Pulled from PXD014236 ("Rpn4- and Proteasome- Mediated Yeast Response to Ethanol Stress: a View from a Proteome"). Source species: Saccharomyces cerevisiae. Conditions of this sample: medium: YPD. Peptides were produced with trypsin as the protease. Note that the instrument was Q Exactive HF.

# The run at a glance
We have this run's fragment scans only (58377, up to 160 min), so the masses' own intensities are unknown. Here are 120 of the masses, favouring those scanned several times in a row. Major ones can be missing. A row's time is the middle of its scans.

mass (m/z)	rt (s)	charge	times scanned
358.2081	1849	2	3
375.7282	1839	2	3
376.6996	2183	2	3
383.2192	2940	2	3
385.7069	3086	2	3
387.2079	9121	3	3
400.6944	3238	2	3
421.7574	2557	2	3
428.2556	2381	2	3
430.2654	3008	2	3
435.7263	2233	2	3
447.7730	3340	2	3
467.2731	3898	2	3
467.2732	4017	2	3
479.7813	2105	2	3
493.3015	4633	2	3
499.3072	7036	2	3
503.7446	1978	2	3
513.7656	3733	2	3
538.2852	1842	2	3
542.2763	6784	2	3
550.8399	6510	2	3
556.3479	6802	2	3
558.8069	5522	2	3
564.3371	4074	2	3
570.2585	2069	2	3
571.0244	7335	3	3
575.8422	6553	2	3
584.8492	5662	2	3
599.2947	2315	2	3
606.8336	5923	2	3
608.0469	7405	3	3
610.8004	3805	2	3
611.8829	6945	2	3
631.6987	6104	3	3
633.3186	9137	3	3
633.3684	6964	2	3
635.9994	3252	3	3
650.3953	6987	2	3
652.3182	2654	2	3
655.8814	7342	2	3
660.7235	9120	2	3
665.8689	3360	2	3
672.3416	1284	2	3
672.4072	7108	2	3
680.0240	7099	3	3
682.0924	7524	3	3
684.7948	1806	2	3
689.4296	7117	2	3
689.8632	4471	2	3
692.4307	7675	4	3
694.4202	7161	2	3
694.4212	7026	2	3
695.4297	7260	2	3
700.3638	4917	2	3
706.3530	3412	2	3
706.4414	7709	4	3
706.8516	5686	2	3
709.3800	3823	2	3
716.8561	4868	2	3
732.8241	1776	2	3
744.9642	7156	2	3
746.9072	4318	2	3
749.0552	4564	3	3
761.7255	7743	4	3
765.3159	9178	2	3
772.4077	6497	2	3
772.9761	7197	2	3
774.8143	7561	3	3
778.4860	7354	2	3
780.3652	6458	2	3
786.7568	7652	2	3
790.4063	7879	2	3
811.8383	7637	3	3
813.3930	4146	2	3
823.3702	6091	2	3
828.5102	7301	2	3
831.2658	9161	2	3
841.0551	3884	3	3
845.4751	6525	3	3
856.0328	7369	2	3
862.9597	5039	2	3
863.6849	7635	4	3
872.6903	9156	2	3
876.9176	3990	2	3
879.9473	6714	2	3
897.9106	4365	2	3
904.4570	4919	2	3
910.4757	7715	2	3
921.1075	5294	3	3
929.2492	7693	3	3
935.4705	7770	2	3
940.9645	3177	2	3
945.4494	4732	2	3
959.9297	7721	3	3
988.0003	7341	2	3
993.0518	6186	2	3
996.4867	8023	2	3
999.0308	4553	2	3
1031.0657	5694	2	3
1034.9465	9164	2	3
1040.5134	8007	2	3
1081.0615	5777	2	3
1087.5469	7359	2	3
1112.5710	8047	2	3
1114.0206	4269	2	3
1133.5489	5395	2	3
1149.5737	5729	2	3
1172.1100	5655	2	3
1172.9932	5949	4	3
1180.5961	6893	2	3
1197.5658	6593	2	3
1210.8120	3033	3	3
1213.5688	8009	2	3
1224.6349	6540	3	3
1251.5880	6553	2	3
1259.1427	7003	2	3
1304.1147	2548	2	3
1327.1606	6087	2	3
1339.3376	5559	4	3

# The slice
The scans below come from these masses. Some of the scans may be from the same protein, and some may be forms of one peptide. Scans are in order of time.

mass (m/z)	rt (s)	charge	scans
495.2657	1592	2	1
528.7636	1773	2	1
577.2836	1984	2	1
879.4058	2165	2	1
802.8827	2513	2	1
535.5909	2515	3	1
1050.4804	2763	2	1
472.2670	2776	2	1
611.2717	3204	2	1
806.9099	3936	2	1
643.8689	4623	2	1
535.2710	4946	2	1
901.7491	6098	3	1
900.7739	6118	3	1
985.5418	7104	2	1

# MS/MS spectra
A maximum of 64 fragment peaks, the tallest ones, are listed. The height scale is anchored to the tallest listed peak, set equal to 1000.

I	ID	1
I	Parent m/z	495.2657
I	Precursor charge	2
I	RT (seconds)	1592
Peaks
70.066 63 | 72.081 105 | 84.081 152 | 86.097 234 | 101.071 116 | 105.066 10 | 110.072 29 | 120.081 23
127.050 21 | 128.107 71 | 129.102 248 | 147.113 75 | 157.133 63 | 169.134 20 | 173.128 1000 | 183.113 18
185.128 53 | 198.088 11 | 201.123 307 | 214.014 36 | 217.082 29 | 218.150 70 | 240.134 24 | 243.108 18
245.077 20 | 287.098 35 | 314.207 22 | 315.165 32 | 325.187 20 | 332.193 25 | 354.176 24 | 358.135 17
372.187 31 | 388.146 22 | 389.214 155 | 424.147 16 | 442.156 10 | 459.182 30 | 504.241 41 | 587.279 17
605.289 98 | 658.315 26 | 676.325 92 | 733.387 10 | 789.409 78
Peaks accounted for: 147.113 = y_1 +K | 218.150 = y_2 +A | 332.193 = y_3 +N | 389.214 = y_4 +G | 504.241 = y_5 +D | 605.289 = y_6 +T | 676.325 = y_7 +A | 789.409 = y_8 +L | 201.123 = b_2 +TV | 314.207 = b_3 +L | 129.102 = y_1-H2O | 315.165 = y_3-NH3 | 372.187 = y_4-NH3 | 587.279 = y_6-H2O | 658.315 = y_7-H2O | 183.113 = b_2-H2O | 173.128 = a_2 | 157.133 = int(LA-CO) | 185.128 = int(LA) | 217.082 = int(TD) | 243.108 = int(GNA) | 287.098 = int(DGN) | 358.135 = int(DGNA) | 388.146 = int(TDGN) | 72.081 = immonium V | 84.081 = immonium K-NH3 | 86.097 = immonium L/I
Best hit: TVLATDGNAK - 0.99
From: Protein phosphatase 2C homolog 2 (PTC2, P39966)

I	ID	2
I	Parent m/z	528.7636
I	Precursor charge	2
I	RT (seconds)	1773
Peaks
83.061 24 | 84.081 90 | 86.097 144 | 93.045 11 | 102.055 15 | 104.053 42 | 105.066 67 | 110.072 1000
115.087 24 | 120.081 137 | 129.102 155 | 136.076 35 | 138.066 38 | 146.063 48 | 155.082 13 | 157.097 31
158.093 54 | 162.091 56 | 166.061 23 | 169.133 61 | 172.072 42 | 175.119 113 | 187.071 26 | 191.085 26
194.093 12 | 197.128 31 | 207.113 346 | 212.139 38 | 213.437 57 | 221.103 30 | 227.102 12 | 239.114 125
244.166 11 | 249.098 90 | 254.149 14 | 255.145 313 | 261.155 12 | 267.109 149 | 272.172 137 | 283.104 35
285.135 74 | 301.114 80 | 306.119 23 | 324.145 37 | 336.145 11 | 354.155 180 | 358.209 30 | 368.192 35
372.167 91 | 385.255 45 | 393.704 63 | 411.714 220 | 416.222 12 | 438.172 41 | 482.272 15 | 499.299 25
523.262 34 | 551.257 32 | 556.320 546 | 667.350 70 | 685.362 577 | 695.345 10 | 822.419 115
Peaks accounted for: 175.119 = y_1 +R | 272.172 = y_2 +P | 385.255 = y_3 +L | 499.299 = y_4 +N | 556.320 = y_5 +G | 685.362 = y_6 +E | 822.419 = y_7 +H | 411.714 = y_7 2+ | 372.167 = b_3 +SFH | 158.093 = y_1-NH3 | 255.145 = y_2-NH3 | 482.272 = y_4-NH3 | 667.350 = y_6-H2O | 354.155 = b_3-H2O | 207.113 = a_2 | 172.072 = int(GN) | 187.071 = int(EG) | 239.114 = int(HE-CO) | 249.098 = int(HE-H2O) | 267.109 = int(HE) | 283.104 = int(EGN-H2O) | 285.135 = int(FH) | 301.114 = int(EGN) | 438.172 = int(HEGN) | 86.097 = immonium L/I | 102.055 = immonium E | 110.072 = immonium H | 120.081 = immonium F
Best hit: SFHEGNLPR - 0.99
From: Protein phosphatase 2C homolog 2 (PTC2, P39966)

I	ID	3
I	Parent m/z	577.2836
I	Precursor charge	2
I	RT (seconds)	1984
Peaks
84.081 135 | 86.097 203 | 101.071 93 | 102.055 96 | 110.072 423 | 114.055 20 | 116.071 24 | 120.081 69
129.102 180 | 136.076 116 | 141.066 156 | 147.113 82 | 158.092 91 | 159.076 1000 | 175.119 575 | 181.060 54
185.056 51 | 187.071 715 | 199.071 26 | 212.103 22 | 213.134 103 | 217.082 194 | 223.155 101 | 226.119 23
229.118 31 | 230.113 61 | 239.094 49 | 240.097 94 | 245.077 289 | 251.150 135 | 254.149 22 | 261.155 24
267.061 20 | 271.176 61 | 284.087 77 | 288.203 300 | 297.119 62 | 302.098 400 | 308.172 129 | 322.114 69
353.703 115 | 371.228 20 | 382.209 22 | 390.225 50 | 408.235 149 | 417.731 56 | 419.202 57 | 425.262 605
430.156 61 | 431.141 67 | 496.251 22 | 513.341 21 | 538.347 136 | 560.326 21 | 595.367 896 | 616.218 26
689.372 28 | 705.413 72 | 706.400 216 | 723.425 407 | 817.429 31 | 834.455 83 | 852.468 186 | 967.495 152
Peaks accounted for: 175.119 = y_1 +R | 288.203 = y_2 +I | 425.262 = y_3 +H | 538.347 = y_4 +I | 595.367 = y_5 +G | 723.425 = y_6 +Q | 852.468 = y_7 +E | 967.495 = y_8 +D | 187.071 = b_2 +DA | 302.098 = b_3 +D | 431.141 = b_4 +E | 616.218 = b_6 +QG | 158.092 = y_1-NH3 | 271.176 = y_2-NH3 | 408.235 = y_3-NH3 | 706.400 = y_6-NH3 | 353.703 = y_6-NH3 2+ | 834.455 = y_7-H2O | 417.731 = y_7-H2O 2+ | 284.087 = b_3-H2O | 159.076 = a_2 | 217.082 = int(DE-CO) | 223.155 = int(IH-CO) | 245.077 = int(DE) | 251.150 = int(IH) | 308.172 = int(GIH) | 430.156 = int(DEQG) | 86.097 = immonium L/I | 101.071 = immonium Q | 102.055 = immonium E | 110.072 = immonium H
Best hit: DADEQGIHIR - 0.99
From: Protein SNQ2 (SNQ2, P32568)

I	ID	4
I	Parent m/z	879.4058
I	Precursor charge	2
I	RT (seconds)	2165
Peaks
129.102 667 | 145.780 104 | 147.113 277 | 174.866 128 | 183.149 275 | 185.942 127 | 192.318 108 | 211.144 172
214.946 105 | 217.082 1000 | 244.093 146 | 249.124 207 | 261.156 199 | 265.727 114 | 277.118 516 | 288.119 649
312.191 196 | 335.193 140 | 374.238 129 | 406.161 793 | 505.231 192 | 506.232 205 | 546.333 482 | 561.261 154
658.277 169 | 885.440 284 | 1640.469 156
Peaks accounted for: 147.113 = y_1 +K | 261.156 = y_2 +N | 561.261 = y_5 +GNE | 885.440 = y_8 +PLN | 217.082 = b_2 +TD | 288.119 = b_3 +A | 129.102 = y_1-H2O | 658.277 = y_6-NH3
Best hit: TDAVNSGNNPLNGNENK - 0.90
From: Sterol regulatory element-binding protein ECM22 (ECM22, Q05958)

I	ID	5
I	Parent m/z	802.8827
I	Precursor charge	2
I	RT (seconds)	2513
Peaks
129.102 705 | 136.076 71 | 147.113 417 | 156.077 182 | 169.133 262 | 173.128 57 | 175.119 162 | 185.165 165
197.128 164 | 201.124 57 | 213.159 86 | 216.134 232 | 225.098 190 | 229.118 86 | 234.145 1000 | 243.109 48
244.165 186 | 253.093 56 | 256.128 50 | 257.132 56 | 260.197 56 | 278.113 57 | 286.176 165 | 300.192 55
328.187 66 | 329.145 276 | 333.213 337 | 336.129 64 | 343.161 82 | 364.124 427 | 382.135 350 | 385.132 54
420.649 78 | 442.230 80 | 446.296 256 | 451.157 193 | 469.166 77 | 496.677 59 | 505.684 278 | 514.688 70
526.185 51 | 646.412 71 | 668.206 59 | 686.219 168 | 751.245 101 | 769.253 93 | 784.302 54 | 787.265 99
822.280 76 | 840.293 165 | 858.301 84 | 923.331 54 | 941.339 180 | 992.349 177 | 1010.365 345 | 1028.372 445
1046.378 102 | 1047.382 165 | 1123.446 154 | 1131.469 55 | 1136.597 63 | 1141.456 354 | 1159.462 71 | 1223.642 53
Peaks accounted for: 147.113 = y_1 +K | 234.145 = y_2 +S | 333.213 = y_3 +V | 446.296 = y_4 +L | 646.412 = y_6 +SI | 1136.597 = y_11 | 382.135 = b_3 +EDH | 469.166 = b_4 +S | 526.185 = b_5 +G | 686.219 = b_6 +C(cam) | 787.265 = b_7 +T | 858.301 = b_8 +A | 1046.378 = b_10 +TS | 1159.462 = b_11 +I | 129.102 = y_1-H2O | 216.134 = y_2-H2O | 364.124 = b_3-H2O | 451.157 = b_4-H2O | 668.206 = b_6-H2O | 769.253 = b_7-H2O | 385.132 = b_7-H2O 2+ | 840.293 = b_8-H2O | 420.649 = b_8-H2O 2+ | 941.339 = b_9-H2O | 1028.372 = b_10-H2O | 514.688 = b_10-H2O 2+ | 1141.456 = b_11-H2O | 1131.469 = a_11 | 173.128 = int(SI-CO) | 185.165 = int(LV-CO) | 201.124 = int(SI) | 213.159 = int(LV) | 225.098 = int(HS) | 253.093 = int(DH) | 300.192 = int(LVS)
Best hit: EDHSGC(cam)TATSILVSK - 0.99
From: Protein phosphatase 2C homolog 2 (PTC2, P39966)

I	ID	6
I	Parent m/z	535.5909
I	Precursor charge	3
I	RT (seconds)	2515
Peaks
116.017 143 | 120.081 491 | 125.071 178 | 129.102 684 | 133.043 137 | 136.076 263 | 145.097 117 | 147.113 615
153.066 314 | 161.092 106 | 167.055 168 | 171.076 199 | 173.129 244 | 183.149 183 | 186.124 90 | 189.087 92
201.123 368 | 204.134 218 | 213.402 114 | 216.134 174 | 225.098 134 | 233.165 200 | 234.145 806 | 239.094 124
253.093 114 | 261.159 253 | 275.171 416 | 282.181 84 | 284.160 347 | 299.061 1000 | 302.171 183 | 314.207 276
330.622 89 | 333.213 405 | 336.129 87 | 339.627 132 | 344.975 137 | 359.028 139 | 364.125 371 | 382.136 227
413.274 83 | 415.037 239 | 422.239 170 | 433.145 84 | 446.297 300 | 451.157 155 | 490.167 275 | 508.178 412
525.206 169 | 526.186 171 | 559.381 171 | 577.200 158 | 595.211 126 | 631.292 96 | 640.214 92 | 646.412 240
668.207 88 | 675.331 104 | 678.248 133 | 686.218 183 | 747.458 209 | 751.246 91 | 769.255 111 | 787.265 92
The same neutral mass as scan 5, at another charge and at about the same time. Shared peaks include scan 5's b_5, b_6, b_7, y_1, y_2, y_3, y_4 and y_6.
Peaks accounted for: 147.113 = y_1 +K | 234.145 = y_2 +S | 333.213 = y_3 +V | 446.297 = y_4 +L | 559.381 = y_5 +I | 646.412 = y_6 +S | 747.458 = y_7 +T | 382.136 = b_3 +EDH | 526.186 = b_5 +SG | 686.218 = b_6 +C(cam) | 787.265 = b_7 +T | 129.102 = y_1-H2O | 216.134 = y_2-H2O | 364.125 = b_3-H2O | 451.157 = b_4-H2O | 508.178 = b_5-H2O | 668.207 = b_6-H2O | 769.255 = b_7-H2O | 284.160 = int(TSI-H2O) | 302.171 = int(TSI) | 314.207 = int(SIL) | 413.274 = int(SILV) | 133.043 = immonium C(cam)
Best hit: EDHSGC(cam)TATSILVSK - 0.99
From: Protein phosphatase 2C homolog 2 (PTC2, P39966)

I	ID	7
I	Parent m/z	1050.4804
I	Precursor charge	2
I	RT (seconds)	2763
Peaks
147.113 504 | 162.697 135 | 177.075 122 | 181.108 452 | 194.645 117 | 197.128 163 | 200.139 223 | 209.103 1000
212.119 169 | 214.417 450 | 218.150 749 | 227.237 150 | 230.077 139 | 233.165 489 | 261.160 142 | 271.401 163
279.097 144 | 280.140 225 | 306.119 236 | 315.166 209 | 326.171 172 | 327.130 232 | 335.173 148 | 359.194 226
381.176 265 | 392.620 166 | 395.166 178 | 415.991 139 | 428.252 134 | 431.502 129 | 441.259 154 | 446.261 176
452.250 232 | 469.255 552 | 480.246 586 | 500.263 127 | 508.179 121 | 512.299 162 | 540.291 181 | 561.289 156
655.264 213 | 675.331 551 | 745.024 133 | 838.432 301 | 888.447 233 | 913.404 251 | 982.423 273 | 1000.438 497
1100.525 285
Peaks accounted for: 147.113 = y_1 +K | 218.150 = y_2 +A | 446.261 = y_4 +ID | 561.289 = y_5 +D | 675.331 = y_6 +N | 888.447 = y_8 +NV | 1100.525 = y_10 +PD | 261.160 = b_2 +FI | 469.255 = b_4 +AH | 540.291 = b_5 +A | 913.404 = b_8 +DEE | 1000.438 = b_9 +S | 200.139 = y_2-H2O | 315.166 = y_3-H2O | 428.252 = y_4-H2O | 982.423 = b_9-H2O | 655.264 = b_12-NH3 2+ | 233.165 = a_2 | 441.259 = a_4 | 512.299 = a_5 | 181.108 = int(AH-CO) | 209.103 = int(AH) | 230.077 = int(DN) | 280.140 = int(AHA) | 327.130 = int(PDN) | 395.166 = int(AHAD)
Best hit: FIAHADEESPDNVNDIDAK - 0.99
From: Protein SNQ2 (SNQ2, P32568)

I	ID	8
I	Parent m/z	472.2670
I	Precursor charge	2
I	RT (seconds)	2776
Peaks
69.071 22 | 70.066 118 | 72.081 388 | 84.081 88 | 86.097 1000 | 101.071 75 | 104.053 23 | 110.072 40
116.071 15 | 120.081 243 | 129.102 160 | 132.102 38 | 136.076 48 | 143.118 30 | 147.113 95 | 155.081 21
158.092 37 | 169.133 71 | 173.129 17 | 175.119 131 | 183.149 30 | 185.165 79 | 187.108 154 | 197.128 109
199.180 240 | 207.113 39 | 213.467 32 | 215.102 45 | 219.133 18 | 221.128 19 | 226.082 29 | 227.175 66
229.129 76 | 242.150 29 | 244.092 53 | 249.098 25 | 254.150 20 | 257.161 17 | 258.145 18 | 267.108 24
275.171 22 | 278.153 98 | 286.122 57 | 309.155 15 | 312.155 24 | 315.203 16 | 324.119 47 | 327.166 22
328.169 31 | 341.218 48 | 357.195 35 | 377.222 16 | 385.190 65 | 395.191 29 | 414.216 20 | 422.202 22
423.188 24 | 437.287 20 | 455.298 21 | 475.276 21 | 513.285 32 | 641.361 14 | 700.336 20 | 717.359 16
Peaks accounted for: 147.113 = y_1 +K | 278.153 = y_2 +M | 377.222 = y_3 +V | 717.359 = y_6 +QDP | 227.175 = b_2 +LL | 129.102 = y_1-H2O | 229.129 = y_4-NH3 2+ | 700.336 = y_6-NH3 | 199.180 = a_2 | 169.133 = int(PV-CO) | 197.128 = int(PV) | 242.150 = int(LQ) | 244.092 = int(QD) | 312.155 = int(DPV) | 328.169 = int(PVM) | 70.066 = immonium P | 72.081 = immonium V | 84.081 = immonium K-NH3 | 86.097 = immonium L/I | 101.071 = immonium Q | 104.053 = immonium M
Best hit: LLQDPVMK - 0.85
From: Protein phosphatase 2C homolog 2 (PTC2, P39966)

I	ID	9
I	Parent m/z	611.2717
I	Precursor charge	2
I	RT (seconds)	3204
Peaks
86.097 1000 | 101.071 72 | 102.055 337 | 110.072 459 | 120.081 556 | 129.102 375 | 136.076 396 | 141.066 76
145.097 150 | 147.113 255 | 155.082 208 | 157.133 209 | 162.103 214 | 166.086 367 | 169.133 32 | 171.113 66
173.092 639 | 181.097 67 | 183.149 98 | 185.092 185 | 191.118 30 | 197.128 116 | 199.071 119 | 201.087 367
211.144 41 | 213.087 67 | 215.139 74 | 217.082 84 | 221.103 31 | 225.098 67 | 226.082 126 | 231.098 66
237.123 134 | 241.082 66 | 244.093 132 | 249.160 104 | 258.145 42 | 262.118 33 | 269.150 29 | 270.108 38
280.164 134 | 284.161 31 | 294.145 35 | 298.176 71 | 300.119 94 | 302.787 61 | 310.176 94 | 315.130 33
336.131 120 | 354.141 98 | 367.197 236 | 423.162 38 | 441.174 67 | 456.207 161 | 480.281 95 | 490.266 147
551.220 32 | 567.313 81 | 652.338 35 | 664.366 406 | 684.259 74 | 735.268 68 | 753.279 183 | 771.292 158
Peaks accounted for: 166.086 = y_1 +F | 237.123 = y_2 +A | 217.082 = b_2 +ES | 354.141 = b_3 +H | 441.174 = b_4 +S | 684.259 = b_7 +GAD | 771.292 = b_8 +S | 199.071 = b_2-H2O | 336.131 = b_3-H2O | 423.162 = b_4-H2O | 551.220 = b_6-H2O | 753.279 = b_8-H2O | 102.055 = a_1 | 244.093 = int(GAD) | 86.097 = immonium L/I | 110.072 = immonium H | 120.081 = immonium F
Best hit: ESHSGADSLTAF - 0.99
From: Protein phosphatase 2C homolog 2 (PTC2, P39966)

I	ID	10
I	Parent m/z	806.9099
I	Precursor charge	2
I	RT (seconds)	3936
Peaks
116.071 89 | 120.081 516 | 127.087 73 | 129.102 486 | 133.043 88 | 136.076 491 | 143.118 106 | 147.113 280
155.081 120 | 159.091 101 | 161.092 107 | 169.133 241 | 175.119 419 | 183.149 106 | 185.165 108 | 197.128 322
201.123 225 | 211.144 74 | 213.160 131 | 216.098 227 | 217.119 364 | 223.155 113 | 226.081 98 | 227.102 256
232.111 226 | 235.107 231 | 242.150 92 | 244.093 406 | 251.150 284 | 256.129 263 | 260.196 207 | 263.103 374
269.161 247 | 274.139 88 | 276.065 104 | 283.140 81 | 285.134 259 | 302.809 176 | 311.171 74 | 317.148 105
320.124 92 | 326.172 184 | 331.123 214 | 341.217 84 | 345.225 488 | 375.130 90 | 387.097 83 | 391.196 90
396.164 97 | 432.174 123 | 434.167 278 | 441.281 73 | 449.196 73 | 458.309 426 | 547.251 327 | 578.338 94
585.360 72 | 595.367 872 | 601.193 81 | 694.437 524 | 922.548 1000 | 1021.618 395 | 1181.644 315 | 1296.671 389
Peaks accounted for: 175.119 = y_1 +R | 345.225 = y_3 +GL | 458.309 = y_4 +L | 595.367 = y_5 +H | 694.437 = y_6 +V | 922.548 = y_8 +DL | 1021.618 = y_9 +V | 1181.644 = y_10 +C(cam) | 1296.671 = y_11 +D | 317.148 = b_3 +TSQ | 432.174 = b_4 +D | 441.281 = y_4-NH3 | 578.338 = y_5-NH3 | 161.092 = a_2 | 331.123 = int(SQD) | 375.130 = int(DC(cam)V) | 133.043 = immonium C(cam)
Best hit: TSQDC(cam)VDLVHLGLR - 0.99
From: Protein phosphatase 2C homolog 2 (PTC2, P39966)

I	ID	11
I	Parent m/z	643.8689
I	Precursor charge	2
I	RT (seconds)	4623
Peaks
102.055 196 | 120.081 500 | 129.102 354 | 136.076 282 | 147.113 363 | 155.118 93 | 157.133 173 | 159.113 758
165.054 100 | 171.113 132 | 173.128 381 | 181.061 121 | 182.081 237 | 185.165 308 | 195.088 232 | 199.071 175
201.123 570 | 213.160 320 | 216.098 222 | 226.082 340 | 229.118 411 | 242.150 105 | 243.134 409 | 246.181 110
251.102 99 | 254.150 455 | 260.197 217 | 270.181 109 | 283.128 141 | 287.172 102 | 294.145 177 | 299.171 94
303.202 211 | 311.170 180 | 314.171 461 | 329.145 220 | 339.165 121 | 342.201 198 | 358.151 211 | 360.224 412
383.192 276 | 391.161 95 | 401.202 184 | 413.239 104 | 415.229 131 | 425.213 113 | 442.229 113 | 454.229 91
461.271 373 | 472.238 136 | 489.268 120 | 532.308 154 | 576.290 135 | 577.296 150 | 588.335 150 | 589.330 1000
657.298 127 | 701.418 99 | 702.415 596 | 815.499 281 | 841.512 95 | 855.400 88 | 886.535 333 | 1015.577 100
Peaks accounted for: 147.113 = y_1 +K | 246.181 = y_2 +V | 303.202 = y_3 +G | 360.224 = y_4 +G | 461.271 = y_5 +T | 532.308 = y_6 +A | 589.330 = y_7 +G | 702.415 = y_8 +L | 815.499 = y_9 +L | 886.535 = y_10 +A | 1015.577 = y_11 +E | 401.202 = b_4 | 472.238 = b_5 +A | 129.102 = y_1-H2O | 254.150 = b_3-H2O | 383.192 = b_4-H2O | 454.229 = b_5-H2O | 216.098 = int(TGG) | 242.150 = int(LGA) | 314.171 = int(LEA) | 102.055 = immonium E
Best hit: ASLEALLGATGGVK - 0.99
From: Protein phosphatase 2C homolog 2 (PTC2, P39966)

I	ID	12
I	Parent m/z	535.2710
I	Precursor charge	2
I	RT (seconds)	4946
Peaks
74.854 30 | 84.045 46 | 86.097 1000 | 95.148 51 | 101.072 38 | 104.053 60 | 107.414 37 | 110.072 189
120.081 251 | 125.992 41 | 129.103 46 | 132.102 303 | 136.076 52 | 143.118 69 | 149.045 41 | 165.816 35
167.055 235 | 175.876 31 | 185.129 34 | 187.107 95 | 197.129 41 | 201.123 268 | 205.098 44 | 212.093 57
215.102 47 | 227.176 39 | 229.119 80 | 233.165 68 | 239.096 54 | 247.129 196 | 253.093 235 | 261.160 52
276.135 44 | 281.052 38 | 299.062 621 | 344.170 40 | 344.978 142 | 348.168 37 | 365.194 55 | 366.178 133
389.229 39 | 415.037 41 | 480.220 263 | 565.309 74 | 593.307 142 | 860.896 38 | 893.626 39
Peaks accounted for: 132.102 = y_1 +L | 247.129 = y_2 +D | 365.194 = b_3 +NLH | 480.220 = b_4 +D | 593.307 = b_5 +I | 229.119 = y_2-H2O | 348.168 = b_3-NH3 | 565.309 = a_5 | 187.107 = int(VD-CO) | 215.102 = int(VD) | 253.093 = int(HD) | 366.178 = int(LHD) | 86.097 = immonium L/I | 104.053 = immonium M | 110.072 = immonium H
Best hit: NLHDIMVDL - 0.99
From: Ribosome biogenesis protein RPF2 (RPF2, P36160)

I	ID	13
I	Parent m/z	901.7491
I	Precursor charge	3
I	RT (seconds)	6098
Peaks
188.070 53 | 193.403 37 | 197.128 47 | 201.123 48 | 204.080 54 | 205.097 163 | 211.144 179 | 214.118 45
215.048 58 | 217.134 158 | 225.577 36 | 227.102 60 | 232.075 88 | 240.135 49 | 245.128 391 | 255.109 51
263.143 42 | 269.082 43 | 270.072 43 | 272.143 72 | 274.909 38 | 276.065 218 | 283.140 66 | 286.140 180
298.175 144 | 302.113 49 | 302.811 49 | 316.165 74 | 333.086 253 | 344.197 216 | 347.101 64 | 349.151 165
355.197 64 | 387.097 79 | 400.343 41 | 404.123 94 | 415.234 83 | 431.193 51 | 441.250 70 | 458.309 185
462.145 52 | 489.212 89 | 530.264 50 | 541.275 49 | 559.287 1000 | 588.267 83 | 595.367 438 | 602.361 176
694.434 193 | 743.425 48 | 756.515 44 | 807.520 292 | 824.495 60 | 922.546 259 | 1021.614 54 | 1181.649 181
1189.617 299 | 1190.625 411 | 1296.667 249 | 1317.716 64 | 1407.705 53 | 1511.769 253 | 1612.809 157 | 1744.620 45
Against scan 10, this peptide measures about 1090.42 Da heavier. Shared peaks include scan 10's y_4, y_5, y_6, y_8, y_9, y_10 and y_11.
Peaks accounted for: 458.309 = y_4 | 595.367 = y_5 +H | 694.434 = y_6 +V | 807.520 = y_7 +L | 922.546 = y_8 +D | 1021.614 = y_9 +V | 1181.649 = y_10 +C(cam) | 1296.667 = y_11 +D | 1511.769 = y_13 +SQ | 1612.809 = y_14 +T | 232.075 = b_2 +AC(cam) | 347.101 = b_3 +D | 404.123 = b_4 +G | 1407.705 = y_12-NH3 | 204.080 = a_2 | 286.140 = int(DGI) | 333.086 = int(C(cam)DG) | 462.145 = int(WDC(cam))
Best hit: AC(cam)DGIWDC(cam)LTSQDC(cam)VDLVHLGLR - 0.99
From: Protein phosphatase 2C homolog 2 (PTC2, P39966)

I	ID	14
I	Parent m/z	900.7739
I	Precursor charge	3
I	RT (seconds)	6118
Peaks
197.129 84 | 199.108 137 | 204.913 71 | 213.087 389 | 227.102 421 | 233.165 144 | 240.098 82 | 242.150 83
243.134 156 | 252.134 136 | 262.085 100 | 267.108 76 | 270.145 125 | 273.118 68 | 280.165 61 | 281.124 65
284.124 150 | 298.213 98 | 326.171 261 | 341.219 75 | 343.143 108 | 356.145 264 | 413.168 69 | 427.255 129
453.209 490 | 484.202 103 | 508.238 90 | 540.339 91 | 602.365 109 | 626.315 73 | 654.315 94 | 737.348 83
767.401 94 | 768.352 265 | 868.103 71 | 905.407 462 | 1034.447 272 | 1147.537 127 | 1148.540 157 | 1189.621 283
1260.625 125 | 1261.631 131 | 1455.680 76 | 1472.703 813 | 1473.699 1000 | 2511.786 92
Peaks accounted for: 453.209 = y_3 +YDR | 768.352 = y_6 +SLD | 905.407 = y_7 +H | 1034.447 = y_8 +E | 1147.537 = y_9 +L | 1260.625 = y_10 +I | 1472.703 = y_12 +PD | 654.315 = b_6 | 767.401 = b_7 +I | 273.118 = y_2-NH3 | 1455.680 = y_12-NH3 | 508.238 = b_5-H2O | 626.315 = a_6 | 284.124 = int(GPE) | 326.171 = int(PDI) | 341.219 = int(QIV) | 356.145 = int(PEE) | 413.168 = int(GPEE) | 484.202 = int(PEEQ) | 1148.540 = y_9 13C | 1261.631 = y_10 13C | 1473.699 = y_12 13C
Best hit: LGPEEQIVTC(cam)VPDILEHSLDYDR with an M+2 precursor - 0.90
From: Protein phosphatase 2C homolog 2 (PTC2, P39966)

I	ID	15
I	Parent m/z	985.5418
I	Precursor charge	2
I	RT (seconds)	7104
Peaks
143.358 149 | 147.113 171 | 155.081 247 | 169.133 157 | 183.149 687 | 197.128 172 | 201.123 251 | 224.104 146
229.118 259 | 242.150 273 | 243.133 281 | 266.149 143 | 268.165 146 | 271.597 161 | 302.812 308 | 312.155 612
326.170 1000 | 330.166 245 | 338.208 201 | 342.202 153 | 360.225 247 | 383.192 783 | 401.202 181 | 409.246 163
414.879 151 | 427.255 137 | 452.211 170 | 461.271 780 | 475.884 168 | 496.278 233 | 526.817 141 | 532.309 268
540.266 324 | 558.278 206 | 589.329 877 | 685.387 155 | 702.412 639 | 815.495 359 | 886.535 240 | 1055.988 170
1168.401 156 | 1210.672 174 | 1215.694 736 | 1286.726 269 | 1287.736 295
Compared with scan 11, this peptide measures about 683.35 Da heavier. Shared peaks include scan 11's y_1, y_4, y_5, y_6, y_7, y_8, y_9 and y_10.
Peaks accounted for: 147.113 = y_1 +K | 360.225 = y_4 +GGV | 461.271 = y_5 +T | 532.309 = y_6 +A | 589.329 = y_7 +G | 702.412 = y_8 +L | 815.495 = y_9 +L | 886.535 = y_10 +A | 1215.694 = y_13 +SLE | 1286.726 = y_14 +A | 685.387 = y_8-NH3 | 242.150 = int(LGA) | 268.165 = int(GPI) | 312.155 = int(SLE-H2O) | 326.170 = int(PID) | 330.166 = int(SLE) | 342.202 = int(IDL) | 383.192 = int(GPID) | 401.202 = int(ASLE) | 427.255 = int(LEAL) | 1287.736 = y_14 13C
Best hit: TSGPIDLASLEALLGATGGVK - 0.99
From: Protein phosphatase 2C homolog 2 (PTC2, P39966)

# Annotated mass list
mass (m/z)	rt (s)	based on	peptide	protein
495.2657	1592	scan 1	TVLATDGNAK	PTC2
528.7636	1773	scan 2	SFHEGNLPR	PTC2
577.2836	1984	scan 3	DADEQGIHIR	SNQ2
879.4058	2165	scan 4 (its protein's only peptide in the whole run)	TDAVNSGNNPLNGNENK	ECM22 (rests on one peptide)
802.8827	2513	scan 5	EDHSGC(cam)TATSILVSK	PTC2
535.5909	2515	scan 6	EDHSGC(cam)TATSILVSK	PTC2
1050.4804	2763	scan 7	FIAHADEESPDNVNDIDAK	SNQ2
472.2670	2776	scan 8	LLQDPVMK	PTC2
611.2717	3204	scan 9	ESHSGADSLTAF	PTC2
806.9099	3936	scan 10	TSQDC(cam)VDLVHLGLR	PTC2
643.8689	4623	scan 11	ASLEALLGATGGVK	PTC2
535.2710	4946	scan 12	NLHDIMVDL	RPF2
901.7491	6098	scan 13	AC(cam)DGIWDC(cam)LTSQDC(cam)VDLVHLGLR	PTC2
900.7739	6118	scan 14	LGPEEQIVTC(cam)VPDILEHSLDYDR with an M+2 precursor	PTC2
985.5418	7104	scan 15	TSGPIDLASLEALLGATGGVK	PTC2

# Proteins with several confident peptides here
- Scans 1, 2, 5, 6, 8, 9, 10, 11, 13, 14 and 15: 10 peptides of Protein phosphatase 2C homolog 2 (PTC2, P39966). These scans cover residues 13-24, 86-94, 107-129, 144-153, 203-225, 232-254 and 395-415 of its 464 residues.
- Scans 3 and 7: 2 peptides of Protein SNQ2 (SNQ2, P32568). These scans cover residues 117-126 and 811-829 of its 1501 residues.